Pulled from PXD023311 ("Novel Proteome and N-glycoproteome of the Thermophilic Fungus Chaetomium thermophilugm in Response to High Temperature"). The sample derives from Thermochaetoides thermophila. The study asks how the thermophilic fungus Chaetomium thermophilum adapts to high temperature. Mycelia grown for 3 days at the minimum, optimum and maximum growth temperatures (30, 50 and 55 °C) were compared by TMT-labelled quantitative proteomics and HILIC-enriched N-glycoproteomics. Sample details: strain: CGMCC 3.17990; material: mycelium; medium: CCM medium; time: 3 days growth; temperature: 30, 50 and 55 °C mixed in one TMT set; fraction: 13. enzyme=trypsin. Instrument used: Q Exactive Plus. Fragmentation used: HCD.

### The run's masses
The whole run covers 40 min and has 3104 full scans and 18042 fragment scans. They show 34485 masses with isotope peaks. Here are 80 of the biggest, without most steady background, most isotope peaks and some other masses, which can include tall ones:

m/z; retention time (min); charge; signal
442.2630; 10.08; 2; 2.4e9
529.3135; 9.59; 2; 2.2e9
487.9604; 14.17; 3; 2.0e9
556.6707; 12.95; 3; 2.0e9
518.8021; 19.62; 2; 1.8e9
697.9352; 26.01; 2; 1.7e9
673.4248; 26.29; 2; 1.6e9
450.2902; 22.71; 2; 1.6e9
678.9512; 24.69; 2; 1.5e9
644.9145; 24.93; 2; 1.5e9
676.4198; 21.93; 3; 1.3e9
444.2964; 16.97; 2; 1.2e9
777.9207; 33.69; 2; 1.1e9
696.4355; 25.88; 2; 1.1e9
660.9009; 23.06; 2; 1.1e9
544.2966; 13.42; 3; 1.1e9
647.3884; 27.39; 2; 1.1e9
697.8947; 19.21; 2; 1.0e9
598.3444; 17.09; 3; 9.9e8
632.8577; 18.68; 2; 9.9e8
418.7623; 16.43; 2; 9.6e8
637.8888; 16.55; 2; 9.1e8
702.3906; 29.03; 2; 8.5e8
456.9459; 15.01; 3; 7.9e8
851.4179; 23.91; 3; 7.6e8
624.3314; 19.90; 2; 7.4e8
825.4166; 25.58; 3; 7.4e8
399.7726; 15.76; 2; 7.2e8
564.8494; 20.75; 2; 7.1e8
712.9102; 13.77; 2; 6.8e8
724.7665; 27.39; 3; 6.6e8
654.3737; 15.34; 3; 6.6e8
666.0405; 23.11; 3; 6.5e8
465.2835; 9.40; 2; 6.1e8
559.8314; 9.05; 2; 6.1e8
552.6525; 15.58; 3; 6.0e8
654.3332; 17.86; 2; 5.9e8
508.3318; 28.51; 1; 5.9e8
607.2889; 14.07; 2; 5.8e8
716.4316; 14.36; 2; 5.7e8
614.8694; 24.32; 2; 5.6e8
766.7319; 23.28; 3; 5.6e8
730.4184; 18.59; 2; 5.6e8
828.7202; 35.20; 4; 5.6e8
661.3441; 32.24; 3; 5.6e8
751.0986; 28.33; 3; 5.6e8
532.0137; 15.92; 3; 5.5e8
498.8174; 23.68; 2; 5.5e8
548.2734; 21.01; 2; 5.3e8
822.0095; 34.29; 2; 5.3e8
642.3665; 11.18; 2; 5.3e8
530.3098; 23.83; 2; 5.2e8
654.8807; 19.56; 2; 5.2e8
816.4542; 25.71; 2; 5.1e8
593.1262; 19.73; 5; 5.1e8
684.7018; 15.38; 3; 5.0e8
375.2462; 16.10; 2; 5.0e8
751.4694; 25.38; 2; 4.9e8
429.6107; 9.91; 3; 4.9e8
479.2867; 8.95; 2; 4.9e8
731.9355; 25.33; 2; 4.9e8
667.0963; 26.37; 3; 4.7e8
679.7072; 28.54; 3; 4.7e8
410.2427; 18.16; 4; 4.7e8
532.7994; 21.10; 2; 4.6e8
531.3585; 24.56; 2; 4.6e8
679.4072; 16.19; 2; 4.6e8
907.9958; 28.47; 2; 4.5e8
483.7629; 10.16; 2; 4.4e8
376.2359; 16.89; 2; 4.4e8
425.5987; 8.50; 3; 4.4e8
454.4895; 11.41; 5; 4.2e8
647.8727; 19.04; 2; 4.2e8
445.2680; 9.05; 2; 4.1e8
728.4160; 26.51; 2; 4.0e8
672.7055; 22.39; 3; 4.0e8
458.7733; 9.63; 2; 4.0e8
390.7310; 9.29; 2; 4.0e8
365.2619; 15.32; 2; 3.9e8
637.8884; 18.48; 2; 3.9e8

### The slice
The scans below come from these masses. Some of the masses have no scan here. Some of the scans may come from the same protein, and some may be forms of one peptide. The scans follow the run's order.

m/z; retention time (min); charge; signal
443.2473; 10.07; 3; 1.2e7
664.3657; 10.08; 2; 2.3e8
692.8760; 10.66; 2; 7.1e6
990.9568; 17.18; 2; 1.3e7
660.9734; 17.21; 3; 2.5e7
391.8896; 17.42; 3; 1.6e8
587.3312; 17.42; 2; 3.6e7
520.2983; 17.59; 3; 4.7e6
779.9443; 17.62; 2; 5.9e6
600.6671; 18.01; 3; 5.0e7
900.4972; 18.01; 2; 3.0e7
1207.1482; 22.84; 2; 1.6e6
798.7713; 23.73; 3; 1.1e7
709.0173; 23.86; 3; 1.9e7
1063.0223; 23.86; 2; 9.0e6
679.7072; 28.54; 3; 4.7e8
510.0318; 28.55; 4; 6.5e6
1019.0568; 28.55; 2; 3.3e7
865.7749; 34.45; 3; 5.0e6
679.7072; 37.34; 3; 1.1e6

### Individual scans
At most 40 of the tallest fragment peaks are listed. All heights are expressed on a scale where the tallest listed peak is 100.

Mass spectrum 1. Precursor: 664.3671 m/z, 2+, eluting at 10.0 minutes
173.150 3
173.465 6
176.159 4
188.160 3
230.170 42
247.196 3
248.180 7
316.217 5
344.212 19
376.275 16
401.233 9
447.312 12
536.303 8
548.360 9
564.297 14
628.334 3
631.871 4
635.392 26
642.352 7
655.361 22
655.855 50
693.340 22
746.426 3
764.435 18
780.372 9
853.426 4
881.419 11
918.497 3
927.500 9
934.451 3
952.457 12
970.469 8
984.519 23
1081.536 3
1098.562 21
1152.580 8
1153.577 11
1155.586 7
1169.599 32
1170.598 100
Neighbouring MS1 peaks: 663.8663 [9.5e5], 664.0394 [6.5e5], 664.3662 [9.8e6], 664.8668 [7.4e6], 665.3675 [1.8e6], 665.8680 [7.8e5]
Likeliest peptide: [TMT6plex]-NGYESTAK[TMT6plex] (confidence 99%)
Peak labels: 655.855 -> precursor-NH3^2+, 230.170 -> tag ion, 635.392 -> y4, 984.519 -> y7, 693.340 -> b4, 655.361 -> precursor-H2O^2+, 344.212 -> b1, 764.435 -> y5, 376.275 -> y1, 564.297 -> b3, 952.457 -> b7, 447.312 -> y2, 881.419 -> b6, 548.360 -> y3, 401.233 -> b2, 780.372 -> b5, 927.500 -> y6, 536.303 -> a3, 316.217 -> a1, 853.426 -> a6, 746.426 -> y5-H2O, 934.451 -> b7-H2O

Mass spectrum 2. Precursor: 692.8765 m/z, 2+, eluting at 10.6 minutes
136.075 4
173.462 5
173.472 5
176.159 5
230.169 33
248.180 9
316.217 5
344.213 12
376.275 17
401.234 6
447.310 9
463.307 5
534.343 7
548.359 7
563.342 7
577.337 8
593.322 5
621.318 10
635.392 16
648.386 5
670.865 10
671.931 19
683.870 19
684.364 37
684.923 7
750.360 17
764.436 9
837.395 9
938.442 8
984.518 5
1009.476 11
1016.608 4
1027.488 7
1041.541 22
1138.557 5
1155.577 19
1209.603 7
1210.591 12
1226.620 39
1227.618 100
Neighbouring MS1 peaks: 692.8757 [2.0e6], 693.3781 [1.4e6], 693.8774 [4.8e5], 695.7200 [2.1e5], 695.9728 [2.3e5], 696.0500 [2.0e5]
Likeliest peptide: not identified

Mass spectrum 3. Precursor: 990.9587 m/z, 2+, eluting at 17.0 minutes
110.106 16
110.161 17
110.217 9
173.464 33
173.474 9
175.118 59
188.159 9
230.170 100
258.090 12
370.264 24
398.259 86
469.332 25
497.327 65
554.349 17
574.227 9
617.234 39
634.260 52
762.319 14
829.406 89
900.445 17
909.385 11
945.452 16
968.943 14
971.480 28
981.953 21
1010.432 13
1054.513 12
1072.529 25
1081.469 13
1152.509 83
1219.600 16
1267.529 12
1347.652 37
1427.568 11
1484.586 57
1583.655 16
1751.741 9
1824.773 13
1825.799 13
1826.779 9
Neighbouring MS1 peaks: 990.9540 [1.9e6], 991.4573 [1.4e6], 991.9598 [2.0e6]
Likeliest peptide: [TMT6plex]-PAVGC[Carbamidomethyl]DAATFQPC[Carbamidomethyl]SDR (confidence 99%)
Peak labels: 230.170 -> tag ion, 829.406 -> b6, 398.259 -> b2, 1152.509 -> y10, 497.327 -> b3, 175.118 -> y1, 1484.586 -> y13, 634.260 -> y5, 617.234 -> y5-NH3, 1347.652 -> b11, 971.480 -> b8, 469.332 -> a3, 1072.529 -> b9, 370.264 -> a2, 981.953 -> precursor-H2O^2+, 900.445 -> b7, 554.349 -> b4, 1583.655 -> y14, 1219.600 -> b10, 762.319 -> y6, 1010.432 -> y8, 1081.469 -> y9, 1054.513 -> b9-H2O, 1267.529 -> y11, 258.090 -> internal PC[Carbamidomethyl], 909.385 -> y7, 1427.568 -> y12

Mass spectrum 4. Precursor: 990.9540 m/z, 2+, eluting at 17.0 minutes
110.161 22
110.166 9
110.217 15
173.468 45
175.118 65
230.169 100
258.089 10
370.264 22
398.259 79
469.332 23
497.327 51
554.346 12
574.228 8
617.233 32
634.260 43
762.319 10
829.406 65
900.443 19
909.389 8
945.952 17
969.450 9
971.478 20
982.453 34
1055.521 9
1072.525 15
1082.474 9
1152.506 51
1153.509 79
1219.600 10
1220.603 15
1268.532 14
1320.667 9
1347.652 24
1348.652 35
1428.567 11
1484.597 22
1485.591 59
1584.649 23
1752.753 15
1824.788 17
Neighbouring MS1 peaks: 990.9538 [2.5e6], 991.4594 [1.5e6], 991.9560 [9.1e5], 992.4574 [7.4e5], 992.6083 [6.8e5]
Same precursor as scan 3 and at about the same time. Shared peaks include that scan's b10, b11, y1, y5, y6, y7, y10 and y13.
Likeliest peptide: [TMT6plex]-PAVGC[Carbamidomethyl]DAATFQPC[Carbamidomethyl]SDR (confidence 99%)
Peak labels: 230.169 -> tag ion, 398.259 -> b2, 175.118 -> y1, 829.406 -> b6, 497.327 -> b3, 1152.506 -> y10, 634.260 -> y5, 1348.652 -> b11 isotope, 617.233 -> y5-NH3, 1347.652 -> b11, 469.332 -> a3, 1484.597 -> y13, 370.264 -> a2, 971.478 -> b8, 900.443 -> b7, 1072.525 -> b9, 554.346 -> b4, 762.319 -> y6, 258.089 -> internal PC[Carbamidomethyl], 1219.600 -> b10, 909.389 -> y7

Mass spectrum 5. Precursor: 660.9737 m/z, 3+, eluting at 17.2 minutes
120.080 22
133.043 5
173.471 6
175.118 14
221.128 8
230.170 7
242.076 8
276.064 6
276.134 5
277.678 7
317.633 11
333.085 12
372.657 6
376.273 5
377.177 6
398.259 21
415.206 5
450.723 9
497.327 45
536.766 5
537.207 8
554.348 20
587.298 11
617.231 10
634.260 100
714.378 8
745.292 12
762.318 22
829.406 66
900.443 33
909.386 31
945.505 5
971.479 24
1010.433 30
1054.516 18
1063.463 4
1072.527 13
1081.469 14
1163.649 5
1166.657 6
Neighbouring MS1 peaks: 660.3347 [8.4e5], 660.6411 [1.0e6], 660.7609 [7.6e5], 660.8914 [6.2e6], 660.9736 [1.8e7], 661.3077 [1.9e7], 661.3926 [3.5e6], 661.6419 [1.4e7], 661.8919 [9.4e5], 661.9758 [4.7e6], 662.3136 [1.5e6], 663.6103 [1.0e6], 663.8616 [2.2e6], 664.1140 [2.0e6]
Same neutral mass as scan 3, in a different charge state and at about the same time. Recurring here: scan 3's b8, b9, y1, y5, y6, y7, y8 and y9.
Likeliest peptide: [TMT6plex]-PAVGC[Carbamidomethyl]DAATFQPC[Carbamidomethyl]SDR (confidence 99%)
Peak labels: 634.260 -> y5, 829.406 -> b6, 497.327 -> b3, 900.443 -> b7, 909.386 -> y7, 1010.433 -> y8, 971.479 -> b8, 762.318 -> y6, 120.080 -> imm. F, 398.259 -> b2, 554.348 -> b4, 1054.516 -> b9-H2O, 175.118 -> y1, 1081.469 -> y9, 1072.527 -> b9, 745.292 -> y6-NH3, 333.085 -> internal GC[Carbamidomethyl]D, 317.633 -> y5^2+, 617.231 -> y5-NH3, 537.207 -> y4, 714.378 -> b5, 230.170 -> tag ion, 276.064 -> internal C[Carbamidomethyl]D, 377.177 -> y3, 372.657 -> y6-H2O^2+, 276.134 -> internal FQ, 133.043 -> imm. C(cam), 1063.463 -> y9-H2O

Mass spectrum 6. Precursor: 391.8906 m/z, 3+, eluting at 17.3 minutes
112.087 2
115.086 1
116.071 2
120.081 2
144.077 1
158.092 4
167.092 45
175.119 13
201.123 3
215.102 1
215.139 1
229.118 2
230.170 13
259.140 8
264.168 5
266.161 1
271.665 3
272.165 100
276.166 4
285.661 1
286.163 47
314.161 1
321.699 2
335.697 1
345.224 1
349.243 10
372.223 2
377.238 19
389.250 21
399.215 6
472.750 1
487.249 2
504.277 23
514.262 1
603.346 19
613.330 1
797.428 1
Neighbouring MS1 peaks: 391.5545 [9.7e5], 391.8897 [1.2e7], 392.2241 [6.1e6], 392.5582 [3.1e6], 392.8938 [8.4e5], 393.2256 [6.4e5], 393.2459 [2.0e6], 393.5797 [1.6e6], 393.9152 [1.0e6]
Likeliest peptide: [TMT6plex]-FH[Carbamidomethyl]VDLTR (confidence 90%)
Peak labels: 286.163 -> b2^2+, 504.277 -> y4, 389.250 -> y3, 377.238 -> b1, 603.346 -> y5, 175.119 -> y1, 230.170 -> tag ion, 349.243 -> a1, 259.140 -> y2-NH3, 399.215 -> y6^2+, 158.092 -> y1-NH3, 276.166 -> y2, 201.123 -> internal DL-CO, 487.249 -> y4-NH3, 229.118 -> internal DL, 120.081 -> imm. F, 372.223 -> y3-NH3, 112.087 -> imm. R-NH3, 215.139 -> internal LT, 797.428 -> y6, 215.102 -> internal VD, 335.697 -> b3^2+

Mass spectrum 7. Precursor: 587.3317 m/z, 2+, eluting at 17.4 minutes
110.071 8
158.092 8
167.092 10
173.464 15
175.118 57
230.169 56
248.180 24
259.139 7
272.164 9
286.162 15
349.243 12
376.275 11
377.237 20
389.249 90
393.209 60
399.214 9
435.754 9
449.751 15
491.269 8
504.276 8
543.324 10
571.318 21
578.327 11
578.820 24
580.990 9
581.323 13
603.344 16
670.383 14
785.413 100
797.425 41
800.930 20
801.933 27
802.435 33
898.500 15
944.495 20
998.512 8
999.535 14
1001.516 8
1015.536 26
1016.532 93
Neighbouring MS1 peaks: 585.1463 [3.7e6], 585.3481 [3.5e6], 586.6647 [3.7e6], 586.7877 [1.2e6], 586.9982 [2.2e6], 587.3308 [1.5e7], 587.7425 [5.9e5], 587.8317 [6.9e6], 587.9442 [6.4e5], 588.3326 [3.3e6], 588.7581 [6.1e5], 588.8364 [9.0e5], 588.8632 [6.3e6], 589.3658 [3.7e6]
The same neutral mass as scan 6, in a different charge state and at about the same time. The peaks in common include scan 6's b1, y1, y3, y4, y5, y6 and y6^2+.
Likeliest peptide: [TMT6plex]-FH[Carbamidomethyl]VDLTR (confidence 90%)
Peak labels: 785.413 -> b4, 389.249 -> y3, 393.209 -> b4^2+, 175.118 -> y1, 230.169 -> tag ion, 797.425 -> y6, 578.820 -> precursor-NH3^2+, 571.318 -> b2, 377.237 -> b1, 603.344 -> y5, 449.751 -> b5^2+, 898.500 -> b5, 670.383 -> b3, 999.535 -> b6, 349.243 -> a1, 578.327 -> precursor-H2O^2+, 543.324 -> a2, 399.214 -> y6^2+, 491.269 -> b6-H2O^2+, 110.071 -> imm. H, 504.276 -> y4, 158.092 -> y1-NH3, 259.139 -> y2-NH3

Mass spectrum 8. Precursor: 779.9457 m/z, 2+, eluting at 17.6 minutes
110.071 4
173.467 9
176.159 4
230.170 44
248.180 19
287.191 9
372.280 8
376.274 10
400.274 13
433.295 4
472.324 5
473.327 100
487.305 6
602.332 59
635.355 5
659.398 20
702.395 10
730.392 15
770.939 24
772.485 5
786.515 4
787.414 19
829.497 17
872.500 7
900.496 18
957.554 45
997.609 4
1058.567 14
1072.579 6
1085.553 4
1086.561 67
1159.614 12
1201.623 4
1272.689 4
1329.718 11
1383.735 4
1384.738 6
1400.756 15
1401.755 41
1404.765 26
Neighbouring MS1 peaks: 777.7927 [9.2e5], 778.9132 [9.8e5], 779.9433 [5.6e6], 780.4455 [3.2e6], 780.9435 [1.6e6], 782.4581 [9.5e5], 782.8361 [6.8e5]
Likeliest peptide: [TMT6plex]-GLSDGAGLGEPK[TMT6plex] (confidence 99%)
Peak labels: 473.327 -> y2, 1086.561 -> b10, 602.332 -> b4, 957.554 -> y8, 230.170 -> tag ion, 770.939 -> precursor-H2O^2+, 787.414 -> b7, 900.496 -> b8, 829.497 -> y6, 730.392 -> b6, 1058.567 -> a10, 400.274 -> b2, 1159.614 -> y10, 376.274 -> y1, 702.395 -> a6, 287.191 -> b1, 372.280 -> a2, 872.500 -> a8, 1072.579 -> y9, 487.305 -> b3, 1272.689 -> y11

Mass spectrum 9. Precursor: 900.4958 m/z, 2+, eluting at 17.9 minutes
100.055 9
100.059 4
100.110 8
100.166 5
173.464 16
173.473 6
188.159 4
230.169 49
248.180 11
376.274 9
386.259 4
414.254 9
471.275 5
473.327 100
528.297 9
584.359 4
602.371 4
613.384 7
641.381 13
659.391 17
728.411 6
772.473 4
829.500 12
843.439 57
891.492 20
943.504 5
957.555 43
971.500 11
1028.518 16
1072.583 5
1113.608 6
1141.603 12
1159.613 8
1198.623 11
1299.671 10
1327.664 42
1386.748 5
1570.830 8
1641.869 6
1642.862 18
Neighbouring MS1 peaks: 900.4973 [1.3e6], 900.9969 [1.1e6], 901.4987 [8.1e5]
Against scan 8, the neutral mass is about 241.10 Da heavier. Recurring here: scan 8's y1, y2, y6, y8, y9 and y10. Shifted by that mass: that scan's b1 to 528.297 (b4 here), b2 to 641.381 (b5 here), b3 to 728.411 (b6 here), b4 to 843.439 (b7 here), b6 to 971.500 (b9 here).
Likeliest peptide: [TMT6plex]-PSGGLSDGAGLGEPK[TMT6plex] (confidence 99%)
Peak labels: 473.327 -> y2, 843.439 -> b7, 230.169 -> tag ion, 957.555 -> y8, 1327.664 -> b13, 891.492 -> precursor-H2O^2+, 659.391 -> y4, 1028.518 -> b10, 641.381 -> b5, 1141.603 -> b11, 829.500 -> y6, 1198.623 -> b12, 971.500 -> b9, 1299.671 -> a13, 414.254 -> b2, 376.274 -> y1, 528.297 -> b4, 1159.613 -> y10, 613.384 -> a5, 728.411 -> b6, 1113.608 -> a11, 471.275 -> b3, 1386.748 -> y13, 943.504 -> a9, 1072.583 -> y9, 584.359 -> y3-H2O, 602.371 -> y3, 772.473 -> y5, 386.259 -> a2

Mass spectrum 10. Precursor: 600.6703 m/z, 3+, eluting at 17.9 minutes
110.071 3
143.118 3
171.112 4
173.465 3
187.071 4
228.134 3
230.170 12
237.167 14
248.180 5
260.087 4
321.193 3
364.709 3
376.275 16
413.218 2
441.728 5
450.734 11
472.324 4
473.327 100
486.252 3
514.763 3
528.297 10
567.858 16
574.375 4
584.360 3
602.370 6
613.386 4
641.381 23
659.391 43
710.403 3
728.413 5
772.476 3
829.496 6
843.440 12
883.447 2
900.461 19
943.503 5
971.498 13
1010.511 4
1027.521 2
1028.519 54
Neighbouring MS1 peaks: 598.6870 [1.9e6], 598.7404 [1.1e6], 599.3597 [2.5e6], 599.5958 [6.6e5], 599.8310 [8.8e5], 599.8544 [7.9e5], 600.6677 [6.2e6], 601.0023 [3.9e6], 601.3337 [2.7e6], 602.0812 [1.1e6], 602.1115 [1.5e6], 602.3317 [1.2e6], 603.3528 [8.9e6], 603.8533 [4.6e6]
The same neutral mass as scan 9, at another charge and at about the same time. Shared peaks include that scan's b9, b10, y1, y2, y3, y4, y5 and y6.
Likeliest peptide: [TMT6plex]-PSGGLSDGAGLGEPK[TMT6plex] (confidence 90%)
Peak labels: 473.327 -> y2, 1028.519 -> b10, 659.391 -> y4, 641.381 -> b5, 900.461 -> b8, 376.275 -> y1, 237.167 -> y2^2+, 971.498 -> b9, 843.440 -> b7, 230.170 -> tag ion, 528.297 -> b4, 602.370 -> y3, 829.496 -> y6, 943.503 -> a9, 728.413 -> b6, 171.112 -> internal GL, 1010.511 -> b10-H2O, 187.071 -> internal GE, 613.386 -> a5, 260.087 -> internal SDG, 143.118 -> internal GL-CO, 710.403 -> b6-H2O, 772.476 -> y5, 584.360 -> y3-H2O, 321.193 -> y4-H2O^2+, 228.134 -> internal GGL

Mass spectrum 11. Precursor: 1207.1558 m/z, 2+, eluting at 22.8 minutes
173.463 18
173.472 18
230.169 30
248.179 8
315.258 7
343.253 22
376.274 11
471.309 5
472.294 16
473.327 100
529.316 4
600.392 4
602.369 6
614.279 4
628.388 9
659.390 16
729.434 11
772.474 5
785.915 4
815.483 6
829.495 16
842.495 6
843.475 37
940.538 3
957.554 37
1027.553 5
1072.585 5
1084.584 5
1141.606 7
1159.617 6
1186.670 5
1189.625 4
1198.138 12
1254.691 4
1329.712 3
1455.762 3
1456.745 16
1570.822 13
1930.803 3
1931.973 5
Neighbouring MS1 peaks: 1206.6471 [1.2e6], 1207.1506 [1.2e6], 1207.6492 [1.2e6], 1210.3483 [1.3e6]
Relative to scan 10, this peptide measures about 613.31 Da heavier. Recurring here: scan 10's y1, y2, y3, y4, y5 and y6. Moved by the same mass: scan 10's b4 to 1141.606 (b10 here), b5 to 1254.691 (b11 here), b7 to 1456.745 (b13 here).
Likeliest peptide: [TMT6plex]-LQ[Deamidated]GVTNPSGGLSDGAGLGEPK[TMT6plex] (confidence 98%)
Peak labels: 473.327 -> y2, 843.475 -> b6, 957.554 -> y8, 230.169 -> tag ion, 343.253 -> b1, 829.495 -> y6, 1456.745 -> b13, 659.390 -> y4, 472.294 -> b2, 1570.822 -> y15, 1198.138 -> precursor-H2O^2+, 376.274 -> y1, 729.434 -> b5, 628.388 -> b4, 1141.606 -> b10, 315.258 -> a1, 815.483 -> a6, 602.369 -> y3, 1159.617 -> y10, 1084.584 -> b9, 1027.553 -> b8, 1072.585 -> y9, 772.474 -> y5, 600.392 -> a4, 529.316 -> b3, 785.915 -> y15^2+, 1254.691 -> b11, 1455.762 -> y14-H2O, 1329.712 -> y12

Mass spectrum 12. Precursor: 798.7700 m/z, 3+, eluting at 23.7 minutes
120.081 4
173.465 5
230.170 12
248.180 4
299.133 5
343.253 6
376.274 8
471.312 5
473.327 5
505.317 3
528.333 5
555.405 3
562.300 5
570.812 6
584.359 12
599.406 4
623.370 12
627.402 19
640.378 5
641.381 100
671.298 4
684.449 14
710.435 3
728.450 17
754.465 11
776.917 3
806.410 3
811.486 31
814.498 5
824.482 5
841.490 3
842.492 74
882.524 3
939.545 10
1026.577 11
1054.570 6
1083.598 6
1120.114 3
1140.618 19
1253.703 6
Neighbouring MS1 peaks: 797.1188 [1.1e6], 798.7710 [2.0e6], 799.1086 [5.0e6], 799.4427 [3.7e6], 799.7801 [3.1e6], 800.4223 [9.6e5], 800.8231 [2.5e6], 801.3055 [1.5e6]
Relative to scan 11, this peptide measures about 19.01 Da lighter. Shared peaks include scan 11's b1, y1 and y2.
Likeliest peptide: [TMT6plex]-LQGVTNPSGGLSDGAGLGE[Dehydrated]PK[TMT6plex] (confidence 90%)
Peak labels: 641.381 -> y4, 842.492 -> b6, 811.486 -> y6, 1140.618 -> b10, 627.402 -> b4, 728.450 -> b5, 584.359 -> y3, 230.170 -> tag ion, 623.370 -> y4-H2O, 754.465 -> y5, 1026.577 -> b8, 939.545 -> b7, 376.274 -> y1, 1083.598 -> b9, 1054.570 -> y9, 343.253 -> b1, 1253.703 -> b11, 471.312 -> b2, 473.327 -> y2, 824.482 -> b6-H2O, 562.300 -> y10-H2O^2+, 814.498 -> a6, 299.133 -> internal NPS, 528.333 -> b3, 599.406 -> a4, 882.524 -> y7, 710.435 -> b5-H2O, 776.917 -> y15^2+

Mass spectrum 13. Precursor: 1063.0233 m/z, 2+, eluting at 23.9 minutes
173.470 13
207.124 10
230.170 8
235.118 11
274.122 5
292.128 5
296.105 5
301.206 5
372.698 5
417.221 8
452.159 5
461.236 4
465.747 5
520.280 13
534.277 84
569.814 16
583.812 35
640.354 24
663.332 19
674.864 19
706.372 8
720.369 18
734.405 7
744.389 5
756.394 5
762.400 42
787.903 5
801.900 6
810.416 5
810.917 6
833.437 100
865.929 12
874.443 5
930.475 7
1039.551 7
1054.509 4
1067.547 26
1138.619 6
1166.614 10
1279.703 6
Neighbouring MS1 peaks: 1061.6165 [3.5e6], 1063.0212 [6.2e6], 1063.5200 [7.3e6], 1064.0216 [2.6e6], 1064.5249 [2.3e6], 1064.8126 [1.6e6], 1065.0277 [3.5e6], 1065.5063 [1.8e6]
Likeliest peptide: [TMT6plex]-AC[Carbamidomethyl]TTVAPHVLC[Carbamidomethyl]YQQTF (confidence 99%)
Peak labels: 833.437 -> b6, 534.277 -> b8^2+, 762.400 -> b5, 583.812 -> b9^2+, 1067.547 -> b8, 640.354 -> b10^2+, 663.332 -> b4, 720.369 -> b11^2+, 865.929 -> b13^2+, 235.118 -> internal PH, 1166.614 -> b9, 207.124 -> internal PH-CO, 230.170 -> tag ion, 734.405 -> a5, 1039.551 -> a8, 1138.619 -> a9, 1279.703 -> b10, 801.900 -> b12^2+, 744.389 -> b5-H2O, 301.206 -> b1, 274.122 -> internal LC[Carbamidomethyl], 292.128 -> internal YQ, 452.159 -> internal C[Carbamidomethyl]YQ, 461.236 -> b2, 1054.509 -> precursor-NH3^2+

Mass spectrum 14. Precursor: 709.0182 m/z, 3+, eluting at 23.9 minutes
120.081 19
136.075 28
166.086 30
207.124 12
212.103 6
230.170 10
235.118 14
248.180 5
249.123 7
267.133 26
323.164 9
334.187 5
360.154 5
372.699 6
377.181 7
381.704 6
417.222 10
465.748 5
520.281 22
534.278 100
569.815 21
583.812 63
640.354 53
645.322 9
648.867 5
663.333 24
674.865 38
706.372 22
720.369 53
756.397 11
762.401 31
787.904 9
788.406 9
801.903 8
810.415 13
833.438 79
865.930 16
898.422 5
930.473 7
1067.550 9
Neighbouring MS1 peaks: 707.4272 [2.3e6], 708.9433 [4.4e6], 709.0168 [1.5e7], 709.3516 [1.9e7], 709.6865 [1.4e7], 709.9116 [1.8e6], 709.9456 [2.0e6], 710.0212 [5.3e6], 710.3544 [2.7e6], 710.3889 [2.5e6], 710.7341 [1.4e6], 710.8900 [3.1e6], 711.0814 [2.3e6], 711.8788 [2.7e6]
Same neutral mass as scan 13, at another charge and at about the same time. Recurring here: scan 13's b6, b8, b8^2+, b9^2+, b10^2+, b11^2+, b12^2+ and b13^2+.
Likeliest peptide: [TMT6plex]-AC[Carbamidomethyl]TTVAPHVLC[Carbamidomethyl]YQQTF (confidence 99%)
Peak labels: 534.278 -> b8^2+, 833.438 -> b6, 583.812 -> b9^2+, 720.369 -> b11^2+, 640.354 -> b10^2+, 762.401 -> b5, 166.086 -> y1, 136.075 -> imm. Y, 267.133 -> y2, 663.333 -> b4, 120.081 -> imm. F, 865.930 -> b13^2+, 235.118 -> internal PH, 207.124 -> internal PH-CO, 230.170 -> tag ion, 645.322 -> b4-H2O, 1067.550 -> b8, 801.903 -> b12^2+, 377.181 -> y3-H2O, 249.123 -> y2-H2O, 334.187 -> internal PHV

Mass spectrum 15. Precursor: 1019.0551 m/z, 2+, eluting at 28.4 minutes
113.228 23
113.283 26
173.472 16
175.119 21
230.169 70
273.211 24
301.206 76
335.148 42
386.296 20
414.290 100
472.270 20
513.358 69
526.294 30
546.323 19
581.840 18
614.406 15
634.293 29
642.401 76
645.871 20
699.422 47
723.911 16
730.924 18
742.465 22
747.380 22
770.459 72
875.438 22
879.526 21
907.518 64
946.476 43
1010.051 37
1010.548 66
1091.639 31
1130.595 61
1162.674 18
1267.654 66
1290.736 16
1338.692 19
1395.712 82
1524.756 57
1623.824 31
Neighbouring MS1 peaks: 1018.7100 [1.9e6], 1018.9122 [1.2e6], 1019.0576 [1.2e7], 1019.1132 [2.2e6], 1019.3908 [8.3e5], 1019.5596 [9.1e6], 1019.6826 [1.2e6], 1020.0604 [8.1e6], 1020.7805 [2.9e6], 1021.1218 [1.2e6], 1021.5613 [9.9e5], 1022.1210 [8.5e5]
Likeliest peptide: [TMT6plex]-ALVEGAHLAAQLGLEC[Carbamidomethyl]R (confidence 99%)
Peak labels: 414.290 -> b2, 1395.712 -> y13, 301.206 -> b1, 642.401 -> b4, 770.459 -> b6, 230.169 -> tag ion, 513.358 -> b3, 1010.548 -> precursor-NH3^2+, 1267.654 -> y11, 907.518 -> b7, 1130.595 -> y10, 1524.756 -> y14, 699.422 -> b5, 946.476 -> y8, 335.148 -> y2, 1010.051 -> precursor-H2O^2+, 1623.824 -> y15, 1091.639 -> b9, 634.293 -> y5, 273.211 -> a1, 875.438 -> y7, 747.380 -> y6, 742.465 -> a6, 175.119 -> y1, 879.526 -> a7, 645.871 -> b11^2+, 386.296 -> a2, 1338.692 -> y12, 546.323 -> b9^2+, 730.924 -> b13^2+, 581.840 -> b10^2+, 1162.674 -> b10, 1290.736 -> b11, 614.406 -> a4

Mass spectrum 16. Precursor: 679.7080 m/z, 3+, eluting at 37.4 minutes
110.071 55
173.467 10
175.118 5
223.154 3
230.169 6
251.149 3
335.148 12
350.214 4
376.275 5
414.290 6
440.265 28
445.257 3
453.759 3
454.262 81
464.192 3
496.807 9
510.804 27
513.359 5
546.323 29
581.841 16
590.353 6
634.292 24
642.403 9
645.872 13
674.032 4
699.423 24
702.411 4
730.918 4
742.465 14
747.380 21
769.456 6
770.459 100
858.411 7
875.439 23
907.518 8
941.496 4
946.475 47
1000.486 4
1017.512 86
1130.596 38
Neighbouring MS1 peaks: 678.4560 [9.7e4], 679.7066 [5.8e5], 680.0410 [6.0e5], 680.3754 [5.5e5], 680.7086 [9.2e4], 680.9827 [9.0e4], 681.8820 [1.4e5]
The same neutral mass as scan 15, at another charge, but 9 min later. The peaks in common include that scan's b13^2+, y1, y2, y5, y6, y7, y8 and y10.
Likeliest peptide: [TMT6plex]-ALVEGAHLAAQLGLEC[Carbamidomethyl]R (confidence 99%)
Peak labels: 770.459 -> b6, 1017.512 -> y9, 454.262 -> b7^2+, 110.071 -> imm. H, 946.475 -> y8, 1130.596 -> y10, 546.323 -> b9^2+, 510.804 -> b8^2+, 634.292 -> y5, 699.423 -> b5, 875.439 -> y7, 747.380 -> y6, 581.841 -> b10^2+, 742.465 -> a6, 645.872 -> b11^2+, 335.148 -> y2, 642.403 -> b4, 907.518 -> b7, 858.411 -> y7-NH3, 230.169 -> tag ion, 414.290 -> b2, 513.359 -> b3, 175.118 -> y1, 730.918 -> b13^2+, 1000.486 -> y9-NH3, 702.411 -> b12^2+, 674.032 -> precursor-NH3^3+, 251.149 -> internal HL, 445.257 -> b7-H2O^2+, 464.192 -> y3, 223.154 -> internal HL-CO

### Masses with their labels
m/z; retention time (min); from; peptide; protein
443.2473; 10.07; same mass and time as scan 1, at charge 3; [TMT6plex]-NGYESTAK[TMT6plex]; Glucoamylase (G0RZA2)
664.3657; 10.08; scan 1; [TMT6plex]-NGYESTAK[TMT6plex]; Glucoamylase (G0RZA2)
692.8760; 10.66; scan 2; no label; -
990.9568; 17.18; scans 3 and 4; [TMT6plex]-PAVGC[Carbamidomethyl]DAATFQPC[Carbamidomethyl]SDR; Glucoamylase (G0RZA2)
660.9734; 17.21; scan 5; [TMT6plex]-PAVGC[Carbamidomethyl]DAATFQPC[Carbamidomethyl]SDR; Glucoamylase (G0RZA2)
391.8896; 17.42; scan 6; [TMT6plex]-FH[Carbamidomethyl]VDLTR; Glucoamylase (G0RZA2)
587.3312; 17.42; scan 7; [TMT6plex]-FH[Carbamidomethyl]VDLTR; Glucoamylase (G0RZA2)
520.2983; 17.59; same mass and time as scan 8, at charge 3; [TMT6plex]-GLSDGAGLGEPK[TMT6plex]; Glucoamylase (G0RZA2)
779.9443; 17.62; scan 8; [TMT6plex]-GLSDGAGLGEPK[TMT6plex]; Glucoamylase (G0RZA2)
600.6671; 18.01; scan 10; [TMT6plex]-PSGGLSDGAGLGEPK[TMT6plex]; Glucoamylase (G0RZA2)
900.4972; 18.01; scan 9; [TMT6plex]-PSGGLSDGAGLGEPK[TMT6plex]; Glucoamylase (G0RZA2)
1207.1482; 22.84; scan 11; [TMT6plex]-LQ[Deamidated]GVTNPSGGLSDGAGLGEPK[TMT6plex]; Glucoamylase (G0RZA2)
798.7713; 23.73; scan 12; [TMT6plex]-LQGVTNPSGGLSDGAGLGE[Dehydrated]PK[TMT6plex]; Glucoamylase (G0RZA2)
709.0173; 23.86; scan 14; [TMT6plex]-AC[Carbamidomethyl]TTVAPHVLC[Carbamidomethyl]YQQTF; Glucoamylase (G0RZA2)
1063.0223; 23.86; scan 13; [TMT6plex]-AC[Carbamidomethyl]TTVAPHVLC[Carbamidomethyl]YQQTF; Glucoamylase (G0RZA2)
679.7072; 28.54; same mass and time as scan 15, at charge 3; [TMT6plex]-ALVEGAHLAAQLGLEC[Carbamidomethyl]R; Glucoamylase (G0RZA2)
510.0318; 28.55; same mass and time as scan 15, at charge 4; [TMT6plex]-ALVEGAHLAAQLGLEC[Carbamidomethyl]R; Glucoamylase (G0RZA2)
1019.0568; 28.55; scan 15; [TMT6plex]-ALVEGAHLAAQLGLEC[Carbamidomethyl]R; Glucoamylase (G0RZA2)
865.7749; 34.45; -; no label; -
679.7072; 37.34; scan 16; [TMT6plex]-ALVEGAHLAAQLGLEC[Carbamidomethyl]R; Glucoamylase (G0RZA2)

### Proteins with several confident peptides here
- Scans 1, 3, 4, 5, 6, 7, 8, 9, 10, 11, 12, 13, 14, 15 and 16: 8 peptides of Glucoamylase (CTHT_0002240, G0RZA2, Chaetomium thermophilum). These scans cover residues 155-182, 212-219, 262-294 and 329-344 of its 667 residues.